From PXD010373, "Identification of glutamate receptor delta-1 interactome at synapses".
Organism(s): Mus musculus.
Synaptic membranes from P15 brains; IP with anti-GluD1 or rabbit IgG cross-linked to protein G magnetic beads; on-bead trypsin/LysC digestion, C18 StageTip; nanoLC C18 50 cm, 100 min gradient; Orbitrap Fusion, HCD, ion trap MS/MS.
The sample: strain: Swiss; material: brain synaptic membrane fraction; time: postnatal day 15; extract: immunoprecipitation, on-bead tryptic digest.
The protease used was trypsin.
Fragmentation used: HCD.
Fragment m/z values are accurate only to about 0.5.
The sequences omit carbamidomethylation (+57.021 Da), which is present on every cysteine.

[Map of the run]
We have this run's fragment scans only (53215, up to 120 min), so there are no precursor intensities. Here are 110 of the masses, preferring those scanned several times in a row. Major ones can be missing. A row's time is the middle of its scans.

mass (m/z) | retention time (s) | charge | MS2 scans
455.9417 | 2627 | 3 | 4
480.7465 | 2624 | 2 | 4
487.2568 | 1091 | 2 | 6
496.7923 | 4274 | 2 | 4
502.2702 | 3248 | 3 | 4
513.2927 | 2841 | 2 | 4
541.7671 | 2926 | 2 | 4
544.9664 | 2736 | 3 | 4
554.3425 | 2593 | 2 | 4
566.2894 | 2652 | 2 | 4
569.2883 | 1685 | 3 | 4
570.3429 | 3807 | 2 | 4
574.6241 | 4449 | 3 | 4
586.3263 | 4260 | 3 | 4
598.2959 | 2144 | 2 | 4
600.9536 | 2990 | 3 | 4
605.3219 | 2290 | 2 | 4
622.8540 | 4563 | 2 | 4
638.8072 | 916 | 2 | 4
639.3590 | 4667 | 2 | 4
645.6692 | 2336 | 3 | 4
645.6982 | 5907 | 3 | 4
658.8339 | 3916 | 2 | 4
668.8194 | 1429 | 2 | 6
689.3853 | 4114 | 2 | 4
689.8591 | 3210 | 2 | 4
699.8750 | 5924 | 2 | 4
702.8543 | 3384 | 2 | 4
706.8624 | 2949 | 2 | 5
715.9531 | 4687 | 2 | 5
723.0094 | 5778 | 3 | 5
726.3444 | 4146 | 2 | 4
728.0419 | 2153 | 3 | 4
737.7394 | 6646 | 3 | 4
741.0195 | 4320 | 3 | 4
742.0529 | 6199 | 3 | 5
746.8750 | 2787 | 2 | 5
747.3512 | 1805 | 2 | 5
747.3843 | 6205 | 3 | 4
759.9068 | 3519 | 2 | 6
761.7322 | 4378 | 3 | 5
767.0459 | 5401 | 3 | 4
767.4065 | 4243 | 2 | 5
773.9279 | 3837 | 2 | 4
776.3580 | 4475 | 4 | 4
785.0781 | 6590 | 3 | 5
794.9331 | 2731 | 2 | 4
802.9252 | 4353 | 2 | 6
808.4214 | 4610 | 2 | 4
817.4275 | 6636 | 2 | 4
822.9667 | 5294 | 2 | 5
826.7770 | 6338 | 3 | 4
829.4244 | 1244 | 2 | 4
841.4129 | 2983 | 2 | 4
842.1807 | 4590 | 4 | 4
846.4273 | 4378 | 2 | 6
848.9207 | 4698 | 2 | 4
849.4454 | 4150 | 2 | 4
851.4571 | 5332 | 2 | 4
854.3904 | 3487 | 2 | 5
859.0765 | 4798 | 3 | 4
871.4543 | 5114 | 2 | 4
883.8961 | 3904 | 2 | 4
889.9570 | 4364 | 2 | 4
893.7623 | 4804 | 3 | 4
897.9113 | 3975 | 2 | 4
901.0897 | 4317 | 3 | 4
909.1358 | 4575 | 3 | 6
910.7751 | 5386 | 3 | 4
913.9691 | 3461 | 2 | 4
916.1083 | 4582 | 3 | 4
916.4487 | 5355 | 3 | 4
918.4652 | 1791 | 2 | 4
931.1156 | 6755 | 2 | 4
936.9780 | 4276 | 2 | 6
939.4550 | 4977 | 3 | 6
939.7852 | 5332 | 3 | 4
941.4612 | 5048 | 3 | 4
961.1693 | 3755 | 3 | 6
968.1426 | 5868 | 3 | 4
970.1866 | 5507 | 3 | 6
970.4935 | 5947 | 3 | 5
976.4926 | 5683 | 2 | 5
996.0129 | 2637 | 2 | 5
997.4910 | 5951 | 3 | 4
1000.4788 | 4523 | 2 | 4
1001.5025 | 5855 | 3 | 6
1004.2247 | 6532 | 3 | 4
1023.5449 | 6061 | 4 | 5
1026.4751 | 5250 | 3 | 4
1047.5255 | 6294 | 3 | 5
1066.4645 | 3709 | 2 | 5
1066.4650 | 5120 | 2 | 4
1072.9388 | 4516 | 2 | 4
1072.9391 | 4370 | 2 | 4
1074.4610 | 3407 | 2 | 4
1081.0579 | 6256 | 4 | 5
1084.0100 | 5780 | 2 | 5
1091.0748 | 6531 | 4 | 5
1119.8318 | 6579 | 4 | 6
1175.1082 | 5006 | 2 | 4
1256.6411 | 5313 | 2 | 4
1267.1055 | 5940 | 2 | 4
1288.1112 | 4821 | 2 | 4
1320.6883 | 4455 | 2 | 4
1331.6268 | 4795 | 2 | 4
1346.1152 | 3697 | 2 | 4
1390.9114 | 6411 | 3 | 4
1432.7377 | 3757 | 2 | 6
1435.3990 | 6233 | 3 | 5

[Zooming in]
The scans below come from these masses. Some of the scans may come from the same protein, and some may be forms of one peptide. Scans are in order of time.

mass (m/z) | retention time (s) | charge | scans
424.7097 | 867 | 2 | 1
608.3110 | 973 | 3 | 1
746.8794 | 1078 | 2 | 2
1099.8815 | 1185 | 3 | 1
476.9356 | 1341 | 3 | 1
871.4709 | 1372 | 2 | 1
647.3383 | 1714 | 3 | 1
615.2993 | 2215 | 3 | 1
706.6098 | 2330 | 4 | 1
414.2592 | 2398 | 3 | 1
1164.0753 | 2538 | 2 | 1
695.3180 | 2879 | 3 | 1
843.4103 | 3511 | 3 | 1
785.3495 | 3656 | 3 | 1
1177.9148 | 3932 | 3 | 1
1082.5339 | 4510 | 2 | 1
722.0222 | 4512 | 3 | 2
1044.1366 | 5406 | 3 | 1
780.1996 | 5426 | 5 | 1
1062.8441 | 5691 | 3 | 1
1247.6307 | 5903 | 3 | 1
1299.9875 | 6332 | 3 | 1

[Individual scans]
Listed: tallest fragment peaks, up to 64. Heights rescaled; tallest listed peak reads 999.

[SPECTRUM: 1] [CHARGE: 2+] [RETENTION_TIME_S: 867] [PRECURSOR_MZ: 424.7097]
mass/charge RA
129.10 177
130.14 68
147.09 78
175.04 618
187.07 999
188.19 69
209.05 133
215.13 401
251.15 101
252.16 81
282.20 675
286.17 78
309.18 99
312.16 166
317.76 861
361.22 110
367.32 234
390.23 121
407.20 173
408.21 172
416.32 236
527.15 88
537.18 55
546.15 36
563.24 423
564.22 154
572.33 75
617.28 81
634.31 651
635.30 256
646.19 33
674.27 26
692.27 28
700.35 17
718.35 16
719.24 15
Fragment annotation: a(2) = 187.07, y(5)²⁺ = 317.76, y(4)²⁺ = 282.20, y(5) = 634.31, y(1) = 175.04, y(4) = 563.24, b(2) = 215.13, y(5) iso1 = 635.30, y(6)²⁺ = 367.32, y(2) = 312.16, y(4) iso1 = 564.22, y(5)-NH3 = 617.28, b(3) = 286.17, b(5) = 537.18, y(4)-NH3 = 546.15, b(6) = 674.27
Interpretation: DVAHNHR
Conf.: near certain
Lower-ranked matches: none in contention

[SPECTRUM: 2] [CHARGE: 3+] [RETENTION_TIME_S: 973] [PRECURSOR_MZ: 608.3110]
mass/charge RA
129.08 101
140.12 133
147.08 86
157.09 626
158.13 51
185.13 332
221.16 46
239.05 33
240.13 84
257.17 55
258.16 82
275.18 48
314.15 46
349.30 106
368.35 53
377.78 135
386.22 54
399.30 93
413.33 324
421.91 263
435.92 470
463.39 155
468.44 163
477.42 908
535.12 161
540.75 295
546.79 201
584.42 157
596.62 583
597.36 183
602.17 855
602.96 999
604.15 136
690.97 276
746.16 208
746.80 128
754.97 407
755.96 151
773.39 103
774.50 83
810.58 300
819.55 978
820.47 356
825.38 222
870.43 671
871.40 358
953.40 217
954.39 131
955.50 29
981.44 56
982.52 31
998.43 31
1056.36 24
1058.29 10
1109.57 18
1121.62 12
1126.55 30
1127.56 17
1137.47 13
Fragment annotation: b(9)²⁺ = 477.42, y(9) = 870.43, y(9)²⁺ = 435.92, y(9) iso1 = 871.40, b(8)²⁺ = 413.33, b(8) = 825.38, b(9) = 953.40, b(9)-H2O²⁺ = 468.44, y(11)²⁺ = 535.12, b(7)²⁺ = 377.78, b(9) iso1 = 954.39, y(15)²⁺ = 746.80, b(6)²⁺ = 349.30, y(8) = 773.39, y(1)-H2O = 129.08, y(4)-H2O = 399.30, y(1) = 147.08, y(10)-NH3 = 981.44, b(3)-NH3 = 314.15, y(10)-NH3 iso1 = 982.52, y(10) = 998.43, y(12) = 1126.55, y(12) iso1 = 1127.56
Interpretation: SSRHTQGAQPGLADQAAK
Conf.: near certain
Lower-ranked matches: none in contention

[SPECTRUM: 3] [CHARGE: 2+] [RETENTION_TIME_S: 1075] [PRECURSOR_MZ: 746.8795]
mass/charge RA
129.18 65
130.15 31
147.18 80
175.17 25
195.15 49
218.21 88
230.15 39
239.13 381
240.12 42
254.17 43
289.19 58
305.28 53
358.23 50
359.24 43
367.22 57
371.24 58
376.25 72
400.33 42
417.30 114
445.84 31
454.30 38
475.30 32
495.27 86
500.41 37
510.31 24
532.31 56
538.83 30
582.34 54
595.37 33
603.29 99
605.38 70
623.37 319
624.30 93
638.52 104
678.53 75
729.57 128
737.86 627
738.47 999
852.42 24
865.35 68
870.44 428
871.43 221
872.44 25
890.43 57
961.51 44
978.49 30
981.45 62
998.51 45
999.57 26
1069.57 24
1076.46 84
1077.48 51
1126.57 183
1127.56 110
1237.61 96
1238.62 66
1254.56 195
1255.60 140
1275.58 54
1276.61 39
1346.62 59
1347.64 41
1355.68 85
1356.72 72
Relative to scan 2, the neutral mass is about 330.17 Da lighter. Recurring here: that scan's y(1), y(9), y(10) and y(12). Shifted by that mass: scan 2's b(8) to 495.27 (b(5) here), b(9) to 623.37 (b(6) here).
Fragment annotation: precursor-H2O²⁺ = 737.86, y(9) = 870.44, b(2) = 239.13, b(6) = 623.37, y(9) iso1 = 871.43, y(13) = 1254.56, y(12) = 1126.57, y(13) iso1 = 1255.60, y(4) = 417.30, y(12) iso1 = 1127.56, b(13)²⁺ = 638.52, y(6) = 603.29, y(13)-NH3 = 1237.61, b(6) iso1 = 624.30, y(2) = 218.21, b(5) = 495.27, y(14) = 1355.68, b(11) = 1076.46, y(1) = 147.18, y(14)²⁺ = 678.53, y(14) iso1 = 1356.72, b(6)-H2O = 605.38, y(13)-NH3 iso1 = 1238.62, y(1)-H2O = 129.18, y(10)-NH3 = 981.45, b(14) = 1346.62, y(3) = 289.19, b(3) = 367.22, b(9) = 890.43, y(5) = 532.31, b(13) = 1275.58, b(11) iso1 = 1077.48, y(10) = 998.51, b(10) = 961.51, b(14) iso1 = 1347.64, b(13) iso1 = 1276.61, a(6) = 595.37, y(10) iso1 = 999.57, y(11) = 1069.57, y(9)-H2O = 852.42
Interpretation: HTQGAQPGLADQAAK
Conf.: near certain
Lower-ranked matches: none in contention

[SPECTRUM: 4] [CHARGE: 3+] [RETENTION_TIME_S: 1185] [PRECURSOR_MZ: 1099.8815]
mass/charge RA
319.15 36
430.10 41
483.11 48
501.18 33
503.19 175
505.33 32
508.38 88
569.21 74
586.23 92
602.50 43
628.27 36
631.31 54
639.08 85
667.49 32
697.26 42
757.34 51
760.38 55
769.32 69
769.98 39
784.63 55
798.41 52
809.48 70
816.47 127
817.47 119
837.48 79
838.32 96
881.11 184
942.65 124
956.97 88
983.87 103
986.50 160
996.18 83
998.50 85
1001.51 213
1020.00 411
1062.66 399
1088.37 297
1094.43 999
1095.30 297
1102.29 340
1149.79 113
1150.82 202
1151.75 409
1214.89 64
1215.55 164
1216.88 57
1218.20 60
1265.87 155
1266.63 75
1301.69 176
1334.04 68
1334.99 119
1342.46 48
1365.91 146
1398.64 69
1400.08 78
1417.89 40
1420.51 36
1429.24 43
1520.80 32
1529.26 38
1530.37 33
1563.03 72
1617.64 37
Fragment annotation: b(10) = 1094.43, y(22)²⁺ = 1102.29, y(11) = 1088.37, b(10) iso1 = 1095.30, y(10) = 1001.51, y(23)²⁺ = 1150.82, y(18)²⁺ or b(17)-H2O²⁺ = 881.11, y(5) = 503.19, y(24)²⁺ = 1215.55, y(25)²⁺ = 1265.87, y(25)-H2O³⁺ or y(25)-NH3³⁺ = 838.32, y(13)²⁺ = 639.08, y(17)²⁺ = 837.48, b(5) = 569.21, b(14)²⁺ = 769.32, b(26)²⁺ = 1334.04, y(6) = 631.31, y(28)²⁺ = 1429.24, b(6) = 697.26, y(3) = 319.15, y(10)²⁺ = 501.18, b(14)-NH3 = 1520.80
Interpretation: IQAQQQATKPSKEVSGPNETSSPGSEKPSGSR
Conf.: near certain
Lower-ranked matches: none in contention

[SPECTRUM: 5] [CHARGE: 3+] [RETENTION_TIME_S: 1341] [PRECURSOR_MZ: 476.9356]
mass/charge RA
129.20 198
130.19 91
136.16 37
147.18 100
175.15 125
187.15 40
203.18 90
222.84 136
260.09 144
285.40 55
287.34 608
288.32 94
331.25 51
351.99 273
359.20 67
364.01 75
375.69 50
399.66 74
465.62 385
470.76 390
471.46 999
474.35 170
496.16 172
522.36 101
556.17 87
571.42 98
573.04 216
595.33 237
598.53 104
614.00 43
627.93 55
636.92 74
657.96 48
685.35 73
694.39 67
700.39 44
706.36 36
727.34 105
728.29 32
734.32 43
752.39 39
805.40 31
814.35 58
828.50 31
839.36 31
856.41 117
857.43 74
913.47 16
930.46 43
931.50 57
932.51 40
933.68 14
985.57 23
Fragment annotation: y(4)²⁺ = 287.34, precursor-H2O³⁺ = 470.76, y(7)²⁺ = 465.62, y(5)²⁺ = 351.99, y(9)²⁺ = 573.04, y(3)²⁺ = 222.84, y(1) = 175.15, b(7) = 856.41, b(6) = 727.34, b(5) = 598.53, y(8)²⁺ = 522.36, b(9)²⁺ = 571.42, y(4)-NH3 = 556.17, b(7) iso1 = 857.43, y(5)-NH3 = 685.35, b(10)²⁺ = 627.93, y(7) = 930.46, b(6) iso1 = 728.29, b(8) = 985.57
Interpretation: QRTLVEEERLR
Conf.: near certain
Lower-ranked matches: none in contention

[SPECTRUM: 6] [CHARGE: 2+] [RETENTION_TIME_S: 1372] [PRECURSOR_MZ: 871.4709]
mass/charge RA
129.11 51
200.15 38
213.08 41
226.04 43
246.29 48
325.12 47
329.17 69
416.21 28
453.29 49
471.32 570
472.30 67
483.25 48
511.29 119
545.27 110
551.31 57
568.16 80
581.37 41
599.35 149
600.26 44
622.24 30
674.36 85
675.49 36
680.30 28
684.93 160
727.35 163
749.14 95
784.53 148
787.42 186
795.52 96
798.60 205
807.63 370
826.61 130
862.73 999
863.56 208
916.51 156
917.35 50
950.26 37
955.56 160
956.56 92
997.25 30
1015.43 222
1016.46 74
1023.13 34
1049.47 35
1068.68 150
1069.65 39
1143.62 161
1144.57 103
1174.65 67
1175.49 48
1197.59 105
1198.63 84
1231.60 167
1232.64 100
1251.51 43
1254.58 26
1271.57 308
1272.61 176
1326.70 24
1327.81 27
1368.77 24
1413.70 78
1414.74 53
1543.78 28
Fragment annotation: precursor-H2O²⁺ = 862.73, y(4) = 471.32, y(14)²⁺ = 807.63, b(11) = 1271.57, b(9) = 1015.43, b(14)²⁺ or y(14)-H2O²⁺ = 798.60, b(7) = 787.42, b(11) iso1 = 1272.61, y(6) = 727.35, b(10) = 1143.62, b(12)²⁺ = 684.93, y(8) = 955.56, b(8) = 916.51, y(9) = 1068.68, y(5) = 599.35, y(7) = 826.61, b(5) = 545.27, y(10) = 1197.59, b(10) iso1 = 1144.57, b(13)²⁺ = 749.14, y(8) iso1 = 956.56, b(6) = 674.36, y(10) iso1 = 1198.63, y(12) = 1413.70, b(9) iso1 = 1016.46, b(3) = 329.17, y(4) iso1 = 472.30, y(12) iso1 = 1414.74, y(1)-H2O = 129.11, b(8) iso1 = 917.35, y(4)-H2O = 453.29, y(2) = 246.29, y(5) iso1 = 600.26, y(5)-H2O = 581.37, y(9) iso1 = 1069.65, b(2) = 200.15, b(6) iso1 = 675.49, b(4) = 416.21, b(11)-NH3 = 1254.58, b(12) = 1368.77, y(11) = 1326.70
Interpretation: KAESEELEVQKPQVK
Conf.: near certain
Lower-ranked matches: none in contention

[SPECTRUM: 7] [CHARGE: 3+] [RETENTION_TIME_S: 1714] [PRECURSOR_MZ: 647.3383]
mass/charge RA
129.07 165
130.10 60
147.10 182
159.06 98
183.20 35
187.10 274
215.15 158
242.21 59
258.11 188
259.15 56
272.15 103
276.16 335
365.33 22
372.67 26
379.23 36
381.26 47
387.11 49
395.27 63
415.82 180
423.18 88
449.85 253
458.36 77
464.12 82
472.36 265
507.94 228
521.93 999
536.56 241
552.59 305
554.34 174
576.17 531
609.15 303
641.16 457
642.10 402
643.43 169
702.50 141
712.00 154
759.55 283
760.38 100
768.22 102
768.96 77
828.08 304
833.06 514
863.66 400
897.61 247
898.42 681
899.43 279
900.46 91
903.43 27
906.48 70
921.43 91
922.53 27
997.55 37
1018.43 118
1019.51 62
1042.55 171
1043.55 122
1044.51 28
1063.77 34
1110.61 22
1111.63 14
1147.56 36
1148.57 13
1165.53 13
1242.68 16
Relative to scan 1, this peptide measures about 1091.59 Da heavier. Recurring here: scan 1's b(2). Moved by the same mass, divided by the ion's charge: that scan's y(4)²⁺ to 828.08 (y(14)²⁺ here), y(5)²⁺ to 863.66 (y(15)²⁺ here).
Fragment annotation: b(9)²⁺ = 521.93, y(8) = 898.42, y(15)³⁺ = 576.17, b(15)²⁺ = 833.06, y(15)²⁺ = 863.66, y(2) = 276.16, y(14)³⁺ = 552.59, y(14)²⁺ = 828.08, y(16)³⁺ = 609.15, y(13)²⁺ or b(14)-H2O²⁺ = 759.55, y(8) iso1 = 899.43, a(2) = 187.10, b(8)²⁺ = 472.36, y(8)²⁺ = 449.85, b(16)²⁺ = 897.61, a(3) or y(2)-H2O = 258.11, y(1) = 147.10, b(7)²⁺ = 415.82, b(9) = 1042.55, y(1)-H2O = 129.07, b(2) = 215.15, b(13)²⁺ = 712.00, y(12)²⁺ = 702.50, b(9) iso1 = 1043.55, b(14)²⁺ = 768.22, b(4) = 423.18, a(4) = 395.27, y(3)-H2O = 387.11, y(9) = 997.55, y(6)²⁺ = 372.67, y(10) = 1110.61, y(10) iso1 = 1111.63
Interpretation: DVAHNHRLVPGPELEEK
Conf.: near certain
Lower-ranked matches: none in contention

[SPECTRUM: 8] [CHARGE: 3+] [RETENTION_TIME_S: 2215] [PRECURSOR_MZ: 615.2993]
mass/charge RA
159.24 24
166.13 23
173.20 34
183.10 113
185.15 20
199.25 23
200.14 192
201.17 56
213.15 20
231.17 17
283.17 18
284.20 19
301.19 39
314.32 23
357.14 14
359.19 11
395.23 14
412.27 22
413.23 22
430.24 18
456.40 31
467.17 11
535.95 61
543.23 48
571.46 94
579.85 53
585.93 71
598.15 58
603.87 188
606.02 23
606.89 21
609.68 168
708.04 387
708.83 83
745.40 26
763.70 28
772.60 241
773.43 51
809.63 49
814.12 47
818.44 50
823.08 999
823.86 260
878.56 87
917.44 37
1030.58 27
Fragment annotation: y(14)²⁺ = 823.08, y(12)²⁺ = 708.04, y(13)²⁺ = 772.60, b(2) = 200.14, precursor-H2O³⁺ = 609.68, b(2)-NH3 = 183.10, y(10)²⁺ = 571.46, y(9)²⁺ = 535.95, b(3) = 301.19, y(4) = 456.40, imm(W) = 159.24, y(11)-H2O²⁺ = 606.02, b(4)-H2O = 412.27, b(4) = 430.24, y(3) = 359.19
Interpretation: AQTEWSAGTWRNPPSR
Conf.: very likely
Lower-ranked matches: none in contention

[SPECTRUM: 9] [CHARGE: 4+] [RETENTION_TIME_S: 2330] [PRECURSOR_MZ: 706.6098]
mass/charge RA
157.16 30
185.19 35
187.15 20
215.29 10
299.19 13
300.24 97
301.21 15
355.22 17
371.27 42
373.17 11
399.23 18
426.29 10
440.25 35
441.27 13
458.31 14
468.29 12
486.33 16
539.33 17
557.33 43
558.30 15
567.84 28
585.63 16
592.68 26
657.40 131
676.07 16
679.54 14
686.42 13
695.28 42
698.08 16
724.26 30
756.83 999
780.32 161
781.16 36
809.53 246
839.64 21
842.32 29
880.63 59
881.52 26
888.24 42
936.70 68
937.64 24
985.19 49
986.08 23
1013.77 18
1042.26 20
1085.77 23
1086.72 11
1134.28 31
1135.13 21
Fragment annotation: y(23)³⁺ = 756.83, y(25)³⁺ = 809.53, y(24)³⁺ or b(9)-H2O = 780.32, y(19)³⁺ = 657.40, b(3) = 300.24, y(27)³⁺ = 880.63, b(6) = 557.33, y(21)³⁺ = 695.28, y(17)²⁺ = 888.24, y(4)-H2O = 440.25, b(2) = 185.19, y(23)²⁺ = 1134.28, y(26)³⁺ = 842.32, y(17)³⁺ = 592.68, y(22)²⁺ = 1085.77, y(16)²⁺ = 839.64, y(21)²⁺ = 1042.26, b(6) iso1 = 558.30, y(4)-H2O iso1 = 441.27
Interpretation: LADVSAPSGGPPPPHSPYSGPPSRGSPVR
Conf.: near certain
Lower-ranked matches: none in contention

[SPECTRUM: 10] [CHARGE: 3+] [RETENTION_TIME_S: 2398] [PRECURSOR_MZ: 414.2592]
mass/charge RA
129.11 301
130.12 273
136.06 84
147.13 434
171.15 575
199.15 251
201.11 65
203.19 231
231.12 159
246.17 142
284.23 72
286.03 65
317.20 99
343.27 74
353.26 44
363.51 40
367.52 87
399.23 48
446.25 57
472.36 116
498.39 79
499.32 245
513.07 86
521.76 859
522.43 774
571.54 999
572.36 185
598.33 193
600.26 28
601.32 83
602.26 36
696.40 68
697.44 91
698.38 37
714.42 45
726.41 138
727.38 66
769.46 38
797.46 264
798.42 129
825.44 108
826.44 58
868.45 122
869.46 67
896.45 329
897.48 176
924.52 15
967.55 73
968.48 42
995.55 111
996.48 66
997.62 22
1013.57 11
Fragment annotation: y(10)²⁺ = 571.54, y(9)²⁺ = 521.76, a(2) = 171.15, y(1) = 147.13, y(1)-H2O = 129.11, b(2) = 199.15, y(2) = 246.17, b(9) = 995.55, y(3) = 317.20, b(9)²⁺ = 498.39, b(6) = 696.40, b(9) iso1 = 996.48, y(4) = 446.25, b(8) = 924.52
Interpretation: VVLRVEVEAVK
Conf.: near certain
Lower-ranked matches: none in contention

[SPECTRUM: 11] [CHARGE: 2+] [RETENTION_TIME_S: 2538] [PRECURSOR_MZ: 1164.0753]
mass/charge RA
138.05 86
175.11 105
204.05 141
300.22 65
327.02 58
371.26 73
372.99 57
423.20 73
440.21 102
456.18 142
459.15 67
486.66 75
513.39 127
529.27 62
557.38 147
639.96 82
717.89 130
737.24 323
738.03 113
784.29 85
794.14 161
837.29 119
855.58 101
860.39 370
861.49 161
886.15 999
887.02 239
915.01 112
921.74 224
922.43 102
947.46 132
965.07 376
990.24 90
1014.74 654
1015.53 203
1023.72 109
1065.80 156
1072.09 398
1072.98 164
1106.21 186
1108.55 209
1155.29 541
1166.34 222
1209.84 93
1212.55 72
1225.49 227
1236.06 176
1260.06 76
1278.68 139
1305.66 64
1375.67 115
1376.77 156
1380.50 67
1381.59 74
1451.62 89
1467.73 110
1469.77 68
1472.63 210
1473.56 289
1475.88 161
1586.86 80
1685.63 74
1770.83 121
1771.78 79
Relative to scan 9, the neutral mass is about 496.27 Da lighter. Recurring here: scan 9's b(3) and b(6). Moved by the same mass, divided by the ion's charge: scan 9's y(17)²⁺ to 639.96 (y(12)²⁺ here), y(21)²⁺ to 794.14 (y(16)²⁺ here), y(23)²⁺ to 886.15 (y(18)²⁺ here).
Fragment annotation: y(18)²⁺ = 886.15, y(21)²⁺ = 1014.74, precursor-H2O²⁺ = 1155.29, y(22)²⁺ = 1072.09, y(20)²⁺ = 965.07, y(8) = 860.39, y(14)²⁺ = 737.24, b(14)-H2O = 1225.49, y(19)²⁺ = 921.74, y(14) = 1472.63, y(8) iso1 = 861.49, y(16)²⁺ = 794.14, b(6) = 557.38, y(4) = 456.18, y(12) = 1278.68, y(9) = 947.46, y(5) = 513.39, y(18) = 1770.83, b(10)-H2O or y(17)²⁺ = 837.29, y(13) = 1375.67, b(16) = 1467.73, y(1) = 175.11, b(10) or b(18)-H2O²⁺ = 855.58, y(12)²⁺ = 639.96, y(16) = 1586.86, y(18) iso1 = 1771.78, a(4) = 371.26, b(15) = 1380.50, b(3) = 300.22, a(6) = 529.27
Interpretation: LADVSAPSGGPPPPHSPYSGPPSR
Conf.: near certain
Lower-ranked matches: none in contention

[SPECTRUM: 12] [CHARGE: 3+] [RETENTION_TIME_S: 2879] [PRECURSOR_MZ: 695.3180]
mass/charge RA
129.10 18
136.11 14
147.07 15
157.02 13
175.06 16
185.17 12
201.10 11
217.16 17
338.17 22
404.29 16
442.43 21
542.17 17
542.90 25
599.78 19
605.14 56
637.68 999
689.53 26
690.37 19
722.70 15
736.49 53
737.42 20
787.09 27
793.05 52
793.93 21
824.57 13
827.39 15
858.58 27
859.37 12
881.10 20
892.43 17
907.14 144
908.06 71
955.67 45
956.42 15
Fragment annotation: y(16)³⁺ = 637.68, y(15)²⁺ = 907.14, y(12)²⁺ = 736.49, y(13)²⁺ = 793.05, y(14)²⁺ = 858.58, precursor-H2O³⁺ = 689.53, y(2) = 338.17, y(6)²⁺ = 442.43
Interpretation: SSPPMLSADDAEYPREYR
Conf.: near certain
Lower-ranked matches: none in contention

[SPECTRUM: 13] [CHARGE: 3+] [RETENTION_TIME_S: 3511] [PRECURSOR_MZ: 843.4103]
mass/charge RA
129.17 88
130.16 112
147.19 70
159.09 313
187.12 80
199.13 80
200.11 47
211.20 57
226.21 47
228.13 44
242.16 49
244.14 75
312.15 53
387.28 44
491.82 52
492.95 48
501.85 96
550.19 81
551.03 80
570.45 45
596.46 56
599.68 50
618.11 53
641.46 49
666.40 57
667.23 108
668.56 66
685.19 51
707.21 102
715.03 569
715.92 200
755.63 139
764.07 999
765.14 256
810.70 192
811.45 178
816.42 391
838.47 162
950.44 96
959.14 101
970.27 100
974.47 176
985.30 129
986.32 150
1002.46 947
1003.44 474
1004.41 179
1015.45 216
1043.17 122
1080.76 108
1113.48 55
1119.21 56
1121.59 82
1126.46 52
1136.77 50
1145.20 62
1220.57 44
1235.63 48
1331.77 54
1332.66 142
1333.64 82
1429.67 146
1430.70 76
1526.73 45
Fragment annotation: y(13)²⁺ = 764.07, b(8) = 1002.46, y(13)-H3PO4²⁺ or y(12)²⁺ = 715.03, b(8) iso1 = 1003.44, b(7) = 816.42, imm(W) = 159.09, y(17)²⁺ = 1015.45, precursor-H3PO4³⁺ = 810.70, a(8) = 974.47, y(12) = 1429.67, y(11) = 1332.66, y(1)-NH3 = 130.16, b(8)²⁺ = 501.85, a(1) or y(1)-H2O = 129.17, y(9) = 1121.59, y(11) iso1 = 1333.64, b(9)²⁺ = 550.19, y(12) iso1 = 1430.70, y(1) = 147.19, y(12)-H3PO4²⁺ = 666.40, y(19)-H2O²⁺ = 1113.48, y(12)-H3PO4 = 1331.77, b(6) = 685.19, y(10) = 1235.63, y(13) = 1526.73
Interpretation: RQVDEGMWPPPNNLLNQS[+79.9663]PKK
Conf.: likely
Lower-ranked matches: none in contention

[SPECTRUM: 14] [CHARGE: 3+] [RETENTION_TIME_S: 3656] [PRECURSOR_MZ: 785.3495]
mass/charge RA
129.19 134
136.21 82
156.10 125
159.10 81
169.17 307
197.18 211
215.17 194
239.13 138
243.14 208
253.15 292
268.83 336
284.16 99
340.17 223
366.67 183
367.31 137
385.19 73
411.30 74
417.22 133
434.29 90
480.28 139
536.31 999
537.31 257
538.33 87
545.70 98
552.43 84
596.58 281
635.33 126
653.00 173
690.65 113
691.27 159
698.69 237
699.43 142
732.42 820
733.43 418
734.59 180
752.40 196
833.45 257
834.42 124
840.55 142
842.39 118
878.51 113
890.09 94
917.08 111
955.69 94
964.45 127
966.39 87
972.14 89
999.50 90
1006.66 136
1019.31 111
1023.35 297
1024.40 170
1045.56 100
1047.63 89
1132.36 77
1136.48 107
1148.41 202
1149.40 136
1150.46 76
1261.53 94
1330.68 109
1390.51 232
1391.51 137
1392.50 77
Fragment annotation: y(5) = 536.31, y(7) = 732.42, y(7) iso1 = 733.43, y(5)²⁺ = 268.83, y(2) = 253.15, y(5) iso1 = 537.31, y(8) = 833.45, b(13) = 1390.51, y(3) or b(3) = 340.17, b(2) = 243.14, b(14)-H2O²⁺ = 752.40, a(2) = 215.17, y(7)²⁺ = 366.67, b(5)-H2O = 480.28, b(13) iso1 = 1391.51, y(8)²⁺ = 417.22, y(9) = 964.45, y(6) = 635.33, y(1) = 156.10, y(8) iso1 = 834.42, b(12) = 1261.53, y(20)-H2O²⁺ = 1047.63, b(11) = 1132.36, b(4) = 411.30
Interpretation: LEPASESSDTDEEMTPVPVSPH
Conf.: near certain
Lower-ranked matches: none in contention

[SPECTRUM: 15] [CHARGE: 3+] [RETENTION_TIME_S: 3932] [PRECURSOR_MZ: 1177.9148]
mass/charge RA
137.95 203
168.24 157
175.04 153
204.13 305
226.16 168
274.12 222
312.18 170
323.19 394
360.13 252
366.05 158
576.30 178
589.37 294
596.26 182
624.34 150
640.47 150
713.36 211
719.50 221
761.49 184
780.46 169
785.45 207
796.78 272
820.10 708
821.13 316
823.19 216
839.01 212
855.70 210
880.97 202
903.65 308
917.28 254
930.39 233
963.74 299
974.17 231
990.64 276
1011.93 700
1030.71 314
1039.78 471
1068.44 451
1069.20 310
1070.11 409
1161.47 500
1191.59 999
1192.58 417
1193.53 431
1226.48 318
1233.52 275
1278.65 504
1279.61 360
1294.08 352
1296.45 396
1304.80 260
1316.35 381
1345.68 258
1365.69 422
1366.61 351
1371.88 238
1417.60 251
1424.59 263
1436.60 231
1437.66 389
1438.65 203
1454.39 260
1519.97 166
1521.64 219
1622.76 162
Fragment annotation: y(12) = 1191.59, y(13) = 1278.65, y(22)²⁺ = 1039.78, y(23)²⁺ = 1068.44, y(14) = 1365.69, y(12) iso1 = 1192.58, y(13) iso1 = 1279.61, y(14) iso1 = 1366.61, y(27)²⁺ = 1226.48, y(10) = 963.74, y(6) = 589.37, y(3) = 360.13, y(15) = 1436.60, a(3) = 274.12, b(19)²⁺ or y(18)²⁺ = 855.70, b(8)-NH3 = 761.49, y(12)²⁺ or a(6) = 596.26, y(17) or b(18) = 1622.76, y(1) = 175.04, b(6) = 624.34
Interpretation: TSLPPKPGTMAAASSGPASLSSVASSPMSSSLGTAGQR
Conf.: very likely
Lower-ranked matches: none in contention

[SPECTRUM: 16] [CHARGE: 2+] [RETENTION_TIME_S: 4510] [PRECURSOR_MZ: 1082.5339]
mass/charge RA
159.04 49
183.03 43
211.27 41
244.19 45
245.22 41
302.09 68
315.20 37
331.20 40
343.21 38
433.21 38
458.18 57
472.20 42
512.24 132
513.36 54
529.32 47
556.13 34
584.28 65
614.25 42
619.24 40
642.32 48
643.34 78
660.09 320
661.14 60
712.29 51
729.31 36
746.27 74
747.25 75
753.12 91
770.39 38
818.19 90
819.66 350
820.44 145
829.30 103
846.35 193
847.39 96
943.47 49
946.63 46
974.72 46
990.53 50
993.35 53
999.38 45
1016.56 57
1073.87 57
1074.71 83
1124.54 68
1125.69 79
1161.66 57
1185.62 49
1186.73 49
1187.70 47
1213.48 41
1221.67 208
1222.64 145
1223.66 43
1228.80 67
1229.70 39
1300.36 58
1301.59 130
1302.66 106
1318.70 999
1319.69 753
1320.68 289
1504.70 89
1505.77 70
Fragment annotation: y(12) = 1318.70, y(12) iso1 = 1319.69, b(6) or y(12)²⁺ = 660.09, y(11) = 1221.67, b(7) = 846.35, y(11) iso1 = 1222.64, b(5)-NH3 = 512.24, y(12)-NH3 = 1301.59, y(12)-NH3 iso1 = 1302.66, b(7)-NH3 = 829.30, b(7) iso1 = 847.39, y(13)²⁺ = 753.12, a(7) or y(14)²⁺ = 818.19, y(13) = 1504.70, b(6)-NH3 = 643.34, y(13) iso1 = 1505.77, y(10) = 1124.54, b(5)-NH3 iso1 = 513.36, imm(W) = 159.04, b(8) = 943.47, b(6)-H2O = 642.32, b(5) = 529.32, y(2) = 244.19, b(4) = 472.20, y(3) = 331.20, b(3) = 343.21, a(3) = 315.20
Interpretation: QVDEGMWPPPNNLLNQSPK
Conf.: near certain
Lower-ranked matches: none in contention

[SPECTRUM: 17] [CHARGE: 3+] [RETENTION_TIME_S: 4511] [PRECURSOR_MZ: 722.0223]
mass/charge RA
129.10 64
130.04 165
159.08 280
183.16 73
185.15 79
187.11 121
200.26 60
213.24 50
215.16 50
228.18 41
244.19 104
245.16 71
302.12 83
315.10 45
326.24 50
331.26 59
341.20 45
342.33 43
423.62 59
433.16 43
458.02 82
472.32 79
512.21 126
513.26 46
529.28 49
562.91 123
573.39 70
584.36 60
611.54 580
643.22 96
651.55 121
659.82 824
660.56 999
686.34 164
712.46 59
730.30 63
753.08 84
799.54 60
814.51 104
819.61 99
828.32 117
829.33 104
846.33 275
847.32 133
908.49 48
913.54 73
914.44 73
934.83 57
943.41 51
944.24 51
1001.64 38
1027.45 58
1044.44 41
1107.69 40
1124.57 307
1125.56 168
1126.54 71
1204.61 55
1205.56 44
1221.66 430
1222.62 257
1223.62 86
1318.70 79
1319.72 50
Same neutral mass as scan 16, at another charge and at about the same time. The peaks in common include that scan's b(7), b(8), y(2), y(3), y(10), y(11), y(12) and y(13)²⁺.
Fragment annotation: y(12)²⁺ = 659.82, y(11)²⁺ = 611.54, y(11) = 1221.66, y(10) = 1124.57, imm(W) = 159.08, b(7) = 846.33, y(11) iso1 = 1222.62, y(10) iso1 = 1125.56, y(1)-NH3 = 130.04, y(6) = 686.34, b(7) iso1 = 847.32, y(10)²⁺ = 562.91, b(7)-H2O = 828.32, y(2) = 244.19, b(6)-NH3 = 643.22, y(13)²⁺ = 753.08, y(12) = 1318.70, y(8) = 913.54, y(5) = 573.39, y(1)-H2O = 129.10, y(7) = 799.54, y(3) = 331.26, y(9) = 1027.45, y(11)-NH3 = 1204.61, b(8) = 943.41, y(12) iso1 = 1319.72, b(5) = 529.28, b(16)-H2O²⁺ = 908.49, a(3) = 315.10, y(11)-NH3 iso1 = 1205.56, b(2) = 228.18
Interpretation: QVDEGMWPPPNNLLNQSPK
Conf.: near certain
Lower-ranked matches: none in contention

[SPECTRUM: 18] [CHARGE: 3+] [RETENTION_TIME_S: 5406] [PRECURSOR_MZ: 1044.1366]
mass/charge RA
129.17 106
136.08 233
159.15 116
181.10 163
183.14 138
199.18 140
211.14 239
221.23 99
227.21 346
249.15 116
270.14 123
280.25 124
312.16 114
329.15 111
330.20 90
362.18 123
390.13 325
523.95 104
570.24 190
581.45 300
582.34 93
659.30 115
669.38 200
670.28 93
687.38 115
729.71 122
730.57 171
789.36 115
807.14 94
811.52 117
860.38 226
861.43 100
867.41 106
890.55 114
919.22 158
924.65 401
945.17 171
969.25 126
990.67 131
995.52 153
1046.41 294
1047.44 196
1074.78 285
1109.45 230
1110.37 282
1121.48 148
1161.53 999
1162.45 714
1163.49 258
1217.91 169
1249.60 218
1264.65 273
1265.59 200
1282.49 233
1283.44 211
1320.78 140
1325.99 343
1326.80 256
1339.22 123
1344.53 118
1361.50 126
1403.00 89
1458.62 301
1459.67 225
Fragment annotation: y(11) = 1161.53, y(11) iso1 = 1162.45, y(17)²⁺ = 924.65, y(14) = 1458.62, y(11)²⁺ = 581.45, y(10)-H2O = 1046.41, y(21)²⁺ = 1110.37, imm(Y) = 136.08, b(12) = 1282.49, y(14) iso1 = 1459.67, b(12) iso1 = 1283.44, y(10)-H2O iso1 = 1047.44, b(2)-H2O = 183.14, y(13) = 1361.50, y(14)²⁺ = 729.71, y(15)²⁺ = 811.52, imm(W) = 159.15, b(6)-H2O = 659.30, b(3)-NH3 = 312.16, b(3) = 329.15
Interpretation: EAQFNSFSGNSLPEYPTVPSYSSSGGHWP isolated at M+1
Conf.: very likely
Lower-ranked matches: none in contention

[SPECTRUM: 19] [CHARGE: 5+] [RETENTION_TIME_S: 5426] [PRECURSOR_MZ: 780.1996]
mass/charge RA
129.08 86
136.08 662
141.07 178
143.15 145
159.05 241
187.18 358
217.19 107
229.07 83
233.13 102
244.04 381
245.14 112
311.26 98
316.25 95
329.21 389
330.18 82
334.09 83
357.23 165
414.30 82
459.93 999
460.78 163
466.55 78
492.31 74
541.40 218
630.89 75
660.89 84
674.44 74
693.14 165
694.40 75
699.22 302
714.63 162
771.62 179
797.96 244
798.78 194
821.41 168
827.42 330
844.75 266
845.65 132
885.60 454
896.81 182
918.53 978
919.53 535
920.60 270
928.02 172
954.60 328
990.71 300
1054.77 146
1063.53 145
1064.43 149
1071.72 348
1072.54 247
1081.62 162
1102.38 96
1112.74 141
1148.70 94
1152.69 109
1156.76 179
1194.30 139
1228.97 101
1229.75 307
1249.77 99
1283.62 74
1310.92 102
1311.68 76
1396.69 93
Fragment annotation: y(9)²⁺ = 459.93, y(9) = 918.53, imm(Y) = 136.08, y(9) iso1 = 919.53, a(4) = 329.21, b(3) = 244.04, b(2) = 187.18, y(13)²⁺ or b(20)-H2O³⁺ = 699.22, a(2) = 159.05, y(10)²⁺ = 541.40, y(8) = 821.41, b(4) = 357.23, y(10) = 1081.62, y(10)-H2O or y(31)³⁺ = 1063.53, y(11) = 1152.69, b(25)²⁺ or b(12) = 1249.77, y(13) = 1396.69, y(3) = 466.55, a(5) = 492.31
Interpretation: GEGLYADPYGLLHEGRLSLAAAAGDPFAYPGAGGLYKR isolated at M+3
Conf.: very likely
Lower-ranked matches: none in contention

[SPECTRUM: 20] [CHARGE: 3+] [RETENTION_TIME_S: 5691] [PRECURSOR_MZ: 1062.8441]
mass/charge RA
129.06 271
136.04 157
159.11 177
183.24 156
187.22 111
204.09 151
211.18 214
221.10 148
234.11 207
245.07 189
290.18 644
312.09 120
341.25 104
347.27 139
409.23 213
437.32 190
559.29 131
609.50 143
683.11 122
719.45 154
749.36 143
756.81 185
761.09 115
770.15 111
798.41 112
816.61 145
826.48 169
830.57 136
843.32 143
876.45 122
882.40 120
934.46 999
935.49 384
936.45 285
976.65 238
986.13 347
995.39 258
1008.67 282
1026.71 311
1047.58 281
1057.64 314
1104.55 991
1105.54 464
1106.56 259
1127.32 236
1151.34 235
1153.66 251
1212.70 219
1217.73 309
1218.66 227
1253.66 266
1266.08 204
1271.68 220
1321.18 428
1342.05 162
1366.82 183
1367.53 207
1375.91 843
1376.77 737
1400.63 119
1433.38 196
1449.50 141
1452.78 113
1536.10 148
Fragment annotation: y(8) = 934.46, y(10) = 1104.55, y(25)²⁺ = 1375.91, b(3) = 290.18, y(10) iso1 = 1105.54, y(8) iso1 = 935.49, y(11) = 1217.73, y(9) = 1047.58, y(1)-H2O = 129.06, b(9) = 995.39, b(18)-H2O²⁺ = 976.65, b(21)²⁺ = 1127.32, y(11) iso1 = 1218.66, a(4) = 409.23, y(2) = 234.11, b(4) = 437.32, y(25)-H2O²⁺ = 1366.82, b(2) = 159.11, y(6) = 719.45, y(11)²⁺ = 609.50, y(26)²⁺ = 1449.50, y(3) = 347.27, y(15)-H2O²⁺ = 830.57, b(8) = 882.40, b(13) = 1452.78
Interpretation: TGMFPSNFIKELSGESDELGISQDEQLSK
Conf.: near certain
Lower-ranked matches: none in contention

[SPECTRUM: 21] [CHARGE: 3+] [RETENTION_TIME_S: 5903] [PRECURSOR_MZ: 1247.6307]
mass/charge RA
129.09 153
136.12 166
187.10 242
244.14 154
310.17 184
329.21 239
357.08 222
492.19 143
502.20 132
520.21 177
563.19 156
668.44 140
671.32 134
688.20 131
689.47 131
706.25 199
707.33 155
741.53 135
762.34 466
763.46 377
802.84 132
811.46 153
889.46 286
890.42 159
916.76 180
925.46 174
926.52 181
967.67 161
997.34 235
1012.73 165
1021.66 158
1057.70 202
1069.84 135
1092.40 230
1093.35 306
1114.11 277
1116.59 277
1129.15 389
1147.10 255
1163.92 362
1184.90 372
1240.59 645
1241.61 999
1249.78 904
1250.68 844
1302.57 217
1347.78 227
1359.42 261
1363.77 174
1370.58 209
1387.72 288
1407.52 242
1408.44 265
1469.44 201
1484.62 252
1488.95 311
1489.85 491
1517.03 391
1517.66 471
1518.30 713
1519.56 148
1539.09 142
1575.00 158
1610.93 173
Fragment annotation: b(25)²⁺ or b(12) = 1249.78, y(12) = 1240.59, y(8) = 762.34, y(30)²⁺ = 1517.03, y(35)³⁺ = 1184.90, b(23)²⁺ = 1163.92, b(29)²⁺ = 1488.95, b(28)²⁺ = 1407.52, b(2) = 187.10, a(4) = 329.21, b(21)²⁺ = 1092.40, b(4) = 357.08, b(7) = 706.25, y(2) = 310.17, b(5) = 520.21, y(9) = 925.46, imm(Y) = 136.12, b(19)-H2O²⁺ = 1012.73, b(19)²⁺ = 1021.66, b(3) = 244.14, y(1)-H2O = 129.09, a(5) = 492.19, b(5)-H2O = 502.20, b(7)-H2O = 688.20
Interpretation: GEGLYADPYGLLHEGRLSLAAAAGDPFAYPGAGGLYK isolated at M+3
Conf.: very likely
Lower-ranked matches: none in contention

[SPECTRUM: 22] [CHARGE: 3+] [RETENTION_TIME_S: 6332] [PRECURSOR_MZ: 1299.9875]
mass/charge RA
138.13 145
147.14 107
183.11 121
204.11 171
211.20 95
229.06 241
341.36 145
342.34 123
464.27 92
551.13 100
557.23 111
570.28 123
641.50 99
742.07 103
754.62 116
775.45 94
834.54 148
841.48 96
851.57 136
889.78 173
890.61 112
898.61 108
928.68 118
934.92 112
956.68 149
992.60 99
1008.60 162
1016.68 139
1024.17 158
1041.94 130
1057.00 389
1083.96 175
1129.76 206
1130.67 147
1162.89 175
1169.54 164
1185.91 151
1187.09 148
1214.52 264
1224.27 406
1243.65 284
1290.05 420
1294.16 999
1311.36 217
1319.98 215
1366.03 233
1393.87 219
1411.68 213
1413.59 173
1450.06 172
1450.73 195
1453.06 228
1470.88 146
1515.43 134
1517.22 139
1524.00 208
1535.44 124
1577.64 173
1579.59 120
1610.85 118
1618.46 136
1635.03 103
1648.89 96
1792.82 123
Fragment annotation: y(19)²⁺ = 1057.00, b(24)²⁺ = 1243.65, y(22)²⁺ = 1214.52, b(2) = 229.06, y(25)²⁺ = 1393.87, y(13) = 1411.68, b(22)²⁺ = 1129.76, y(26)²⁺ = 1450.06, y(11) = 1169.54, y(28)³⁺ = 1024.17, b(23)²⁺ or y(34)³⁺ = 1185.91, b(29)³⁺ = 1016.68, b(29)-H2O²⁺ = 1515.43, y(28)²⁺ = 1535.44, b(6) = 557.23, y(1) = 147.14, y(5) = 551.13, b(2)-H2O = 211.20, y(4) = 464.27
Interpretation: IDLAGSALSGILDKDLSDRSN[+0.9840]DIDLEGFDSVISSTEK isolated at M+1
Conf.: very likely
Lower-ranked matches: none in contention

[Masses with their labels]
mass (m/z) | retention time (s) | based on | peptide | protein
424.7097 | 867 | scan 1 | DVAHNHR | Srcin1
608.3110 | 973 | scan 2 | SSRHTQGAQPGLADQAAK | Srcin1
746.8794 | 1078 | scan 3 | HTQGAQPGLADQAAK | Srcin1
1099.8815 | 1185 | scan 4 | IQAQQQATKPSKEVSGPNETSSPGSEKPSGSR | Srcin1
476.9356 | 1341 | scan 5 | QRTLVEEERLR | Srcin1
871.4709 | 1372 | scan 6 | KAESEELEVQKPQVK | Srcin1
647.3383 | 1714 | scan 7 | DVAHNHRLVPGPELEEK | a variant or close relative of Srcin1
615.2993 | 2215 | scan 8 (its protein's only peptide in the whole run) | AQTEWSAGTWRNPPSR | Scamp4 (rests on one peptide)
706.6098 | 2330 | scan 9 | LADVSAPSGGPPPPHSPYSGPPSRGSPVR | Srcin1
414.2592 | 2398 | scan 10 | VVLRVEVEAVK | Srcin1
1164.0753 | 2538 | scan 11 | LADVSAPSGGPPPPHSPYSGPPSR | Srcin1
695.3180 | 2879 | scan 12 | SSPPMLSADDAEYPREYR | Srcin1
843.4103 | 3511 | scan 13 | RQVDEGMWPPPNNLLNQS[+79.9663]PKK (uncertain) | Srcin1, if the peptide is right
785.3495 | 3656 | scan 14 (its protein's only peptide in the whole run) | LEPASESSDTDEEMTPVPVSPH | Tma16 (rests on one peptide)
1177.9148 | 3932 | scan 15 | TSLPPKPGTMAAASSGPASLSSVASSPMSSSLGTAGQR | Sh3kbp1
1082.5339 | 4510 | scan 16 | QVDEGMWPPPNNLLNQSPK | Srcin1
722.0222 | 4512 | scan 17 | QVDEGMWPPPNNLLNQSPK | Srcin1
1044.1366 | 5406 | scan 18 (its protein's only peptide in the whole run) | EAQFNSFSGNSLPEYPTVPSYSSSGGHWP isolated at M+1 | Scamp4 (rests on one peptide)
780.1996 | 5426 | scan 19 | GEGLYADPYGLLHEGRLSLAAAAGDPFAYPGAGGLYKR isolated at M+3 | a variant or close relative of Srcin1
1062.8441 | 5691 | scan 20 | TGMFPSNFIKELSGESDELGISQDEQLSK | Sh3kbp1
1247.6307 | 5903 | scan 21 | GEGLYADPYGLLHEGRLSLAAAAGDPFAYPGAGGLYK isolated at M+3 | a variant or close relative of Srcin1
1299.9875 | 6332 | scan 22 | IDLAGSALSGILDKDLSDRSN[+0.9840]DIDLEGFDSVISSTEK isolated at M+1 | Sh3kbp1

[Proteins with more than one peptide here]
- Scans 1, 2, 3, 4, 5, 6, 7, 9, 10, 11, 12, 16, 17, 19 and 21: 14 peptides of SRC kinase signaling inhibitor 1 (Srcin1, Q9QWI6) or of its close relatives. Scan 13 may belong here too.
- Scans 8 and 18: 2 peptides of Secretory carrier-associated membrane protein 4 (Scamp4, Q9JKV5). These scans cover residues 186-230 of its 230 residues.
- Scans 15, 20 and 22: 3 peptides of SH3 domain-containing kinase-binding protein 1 (Sh3kbp1, Q8R550). These scans cover residues 144-172, 483-519 and 591-628 of its 709 residues.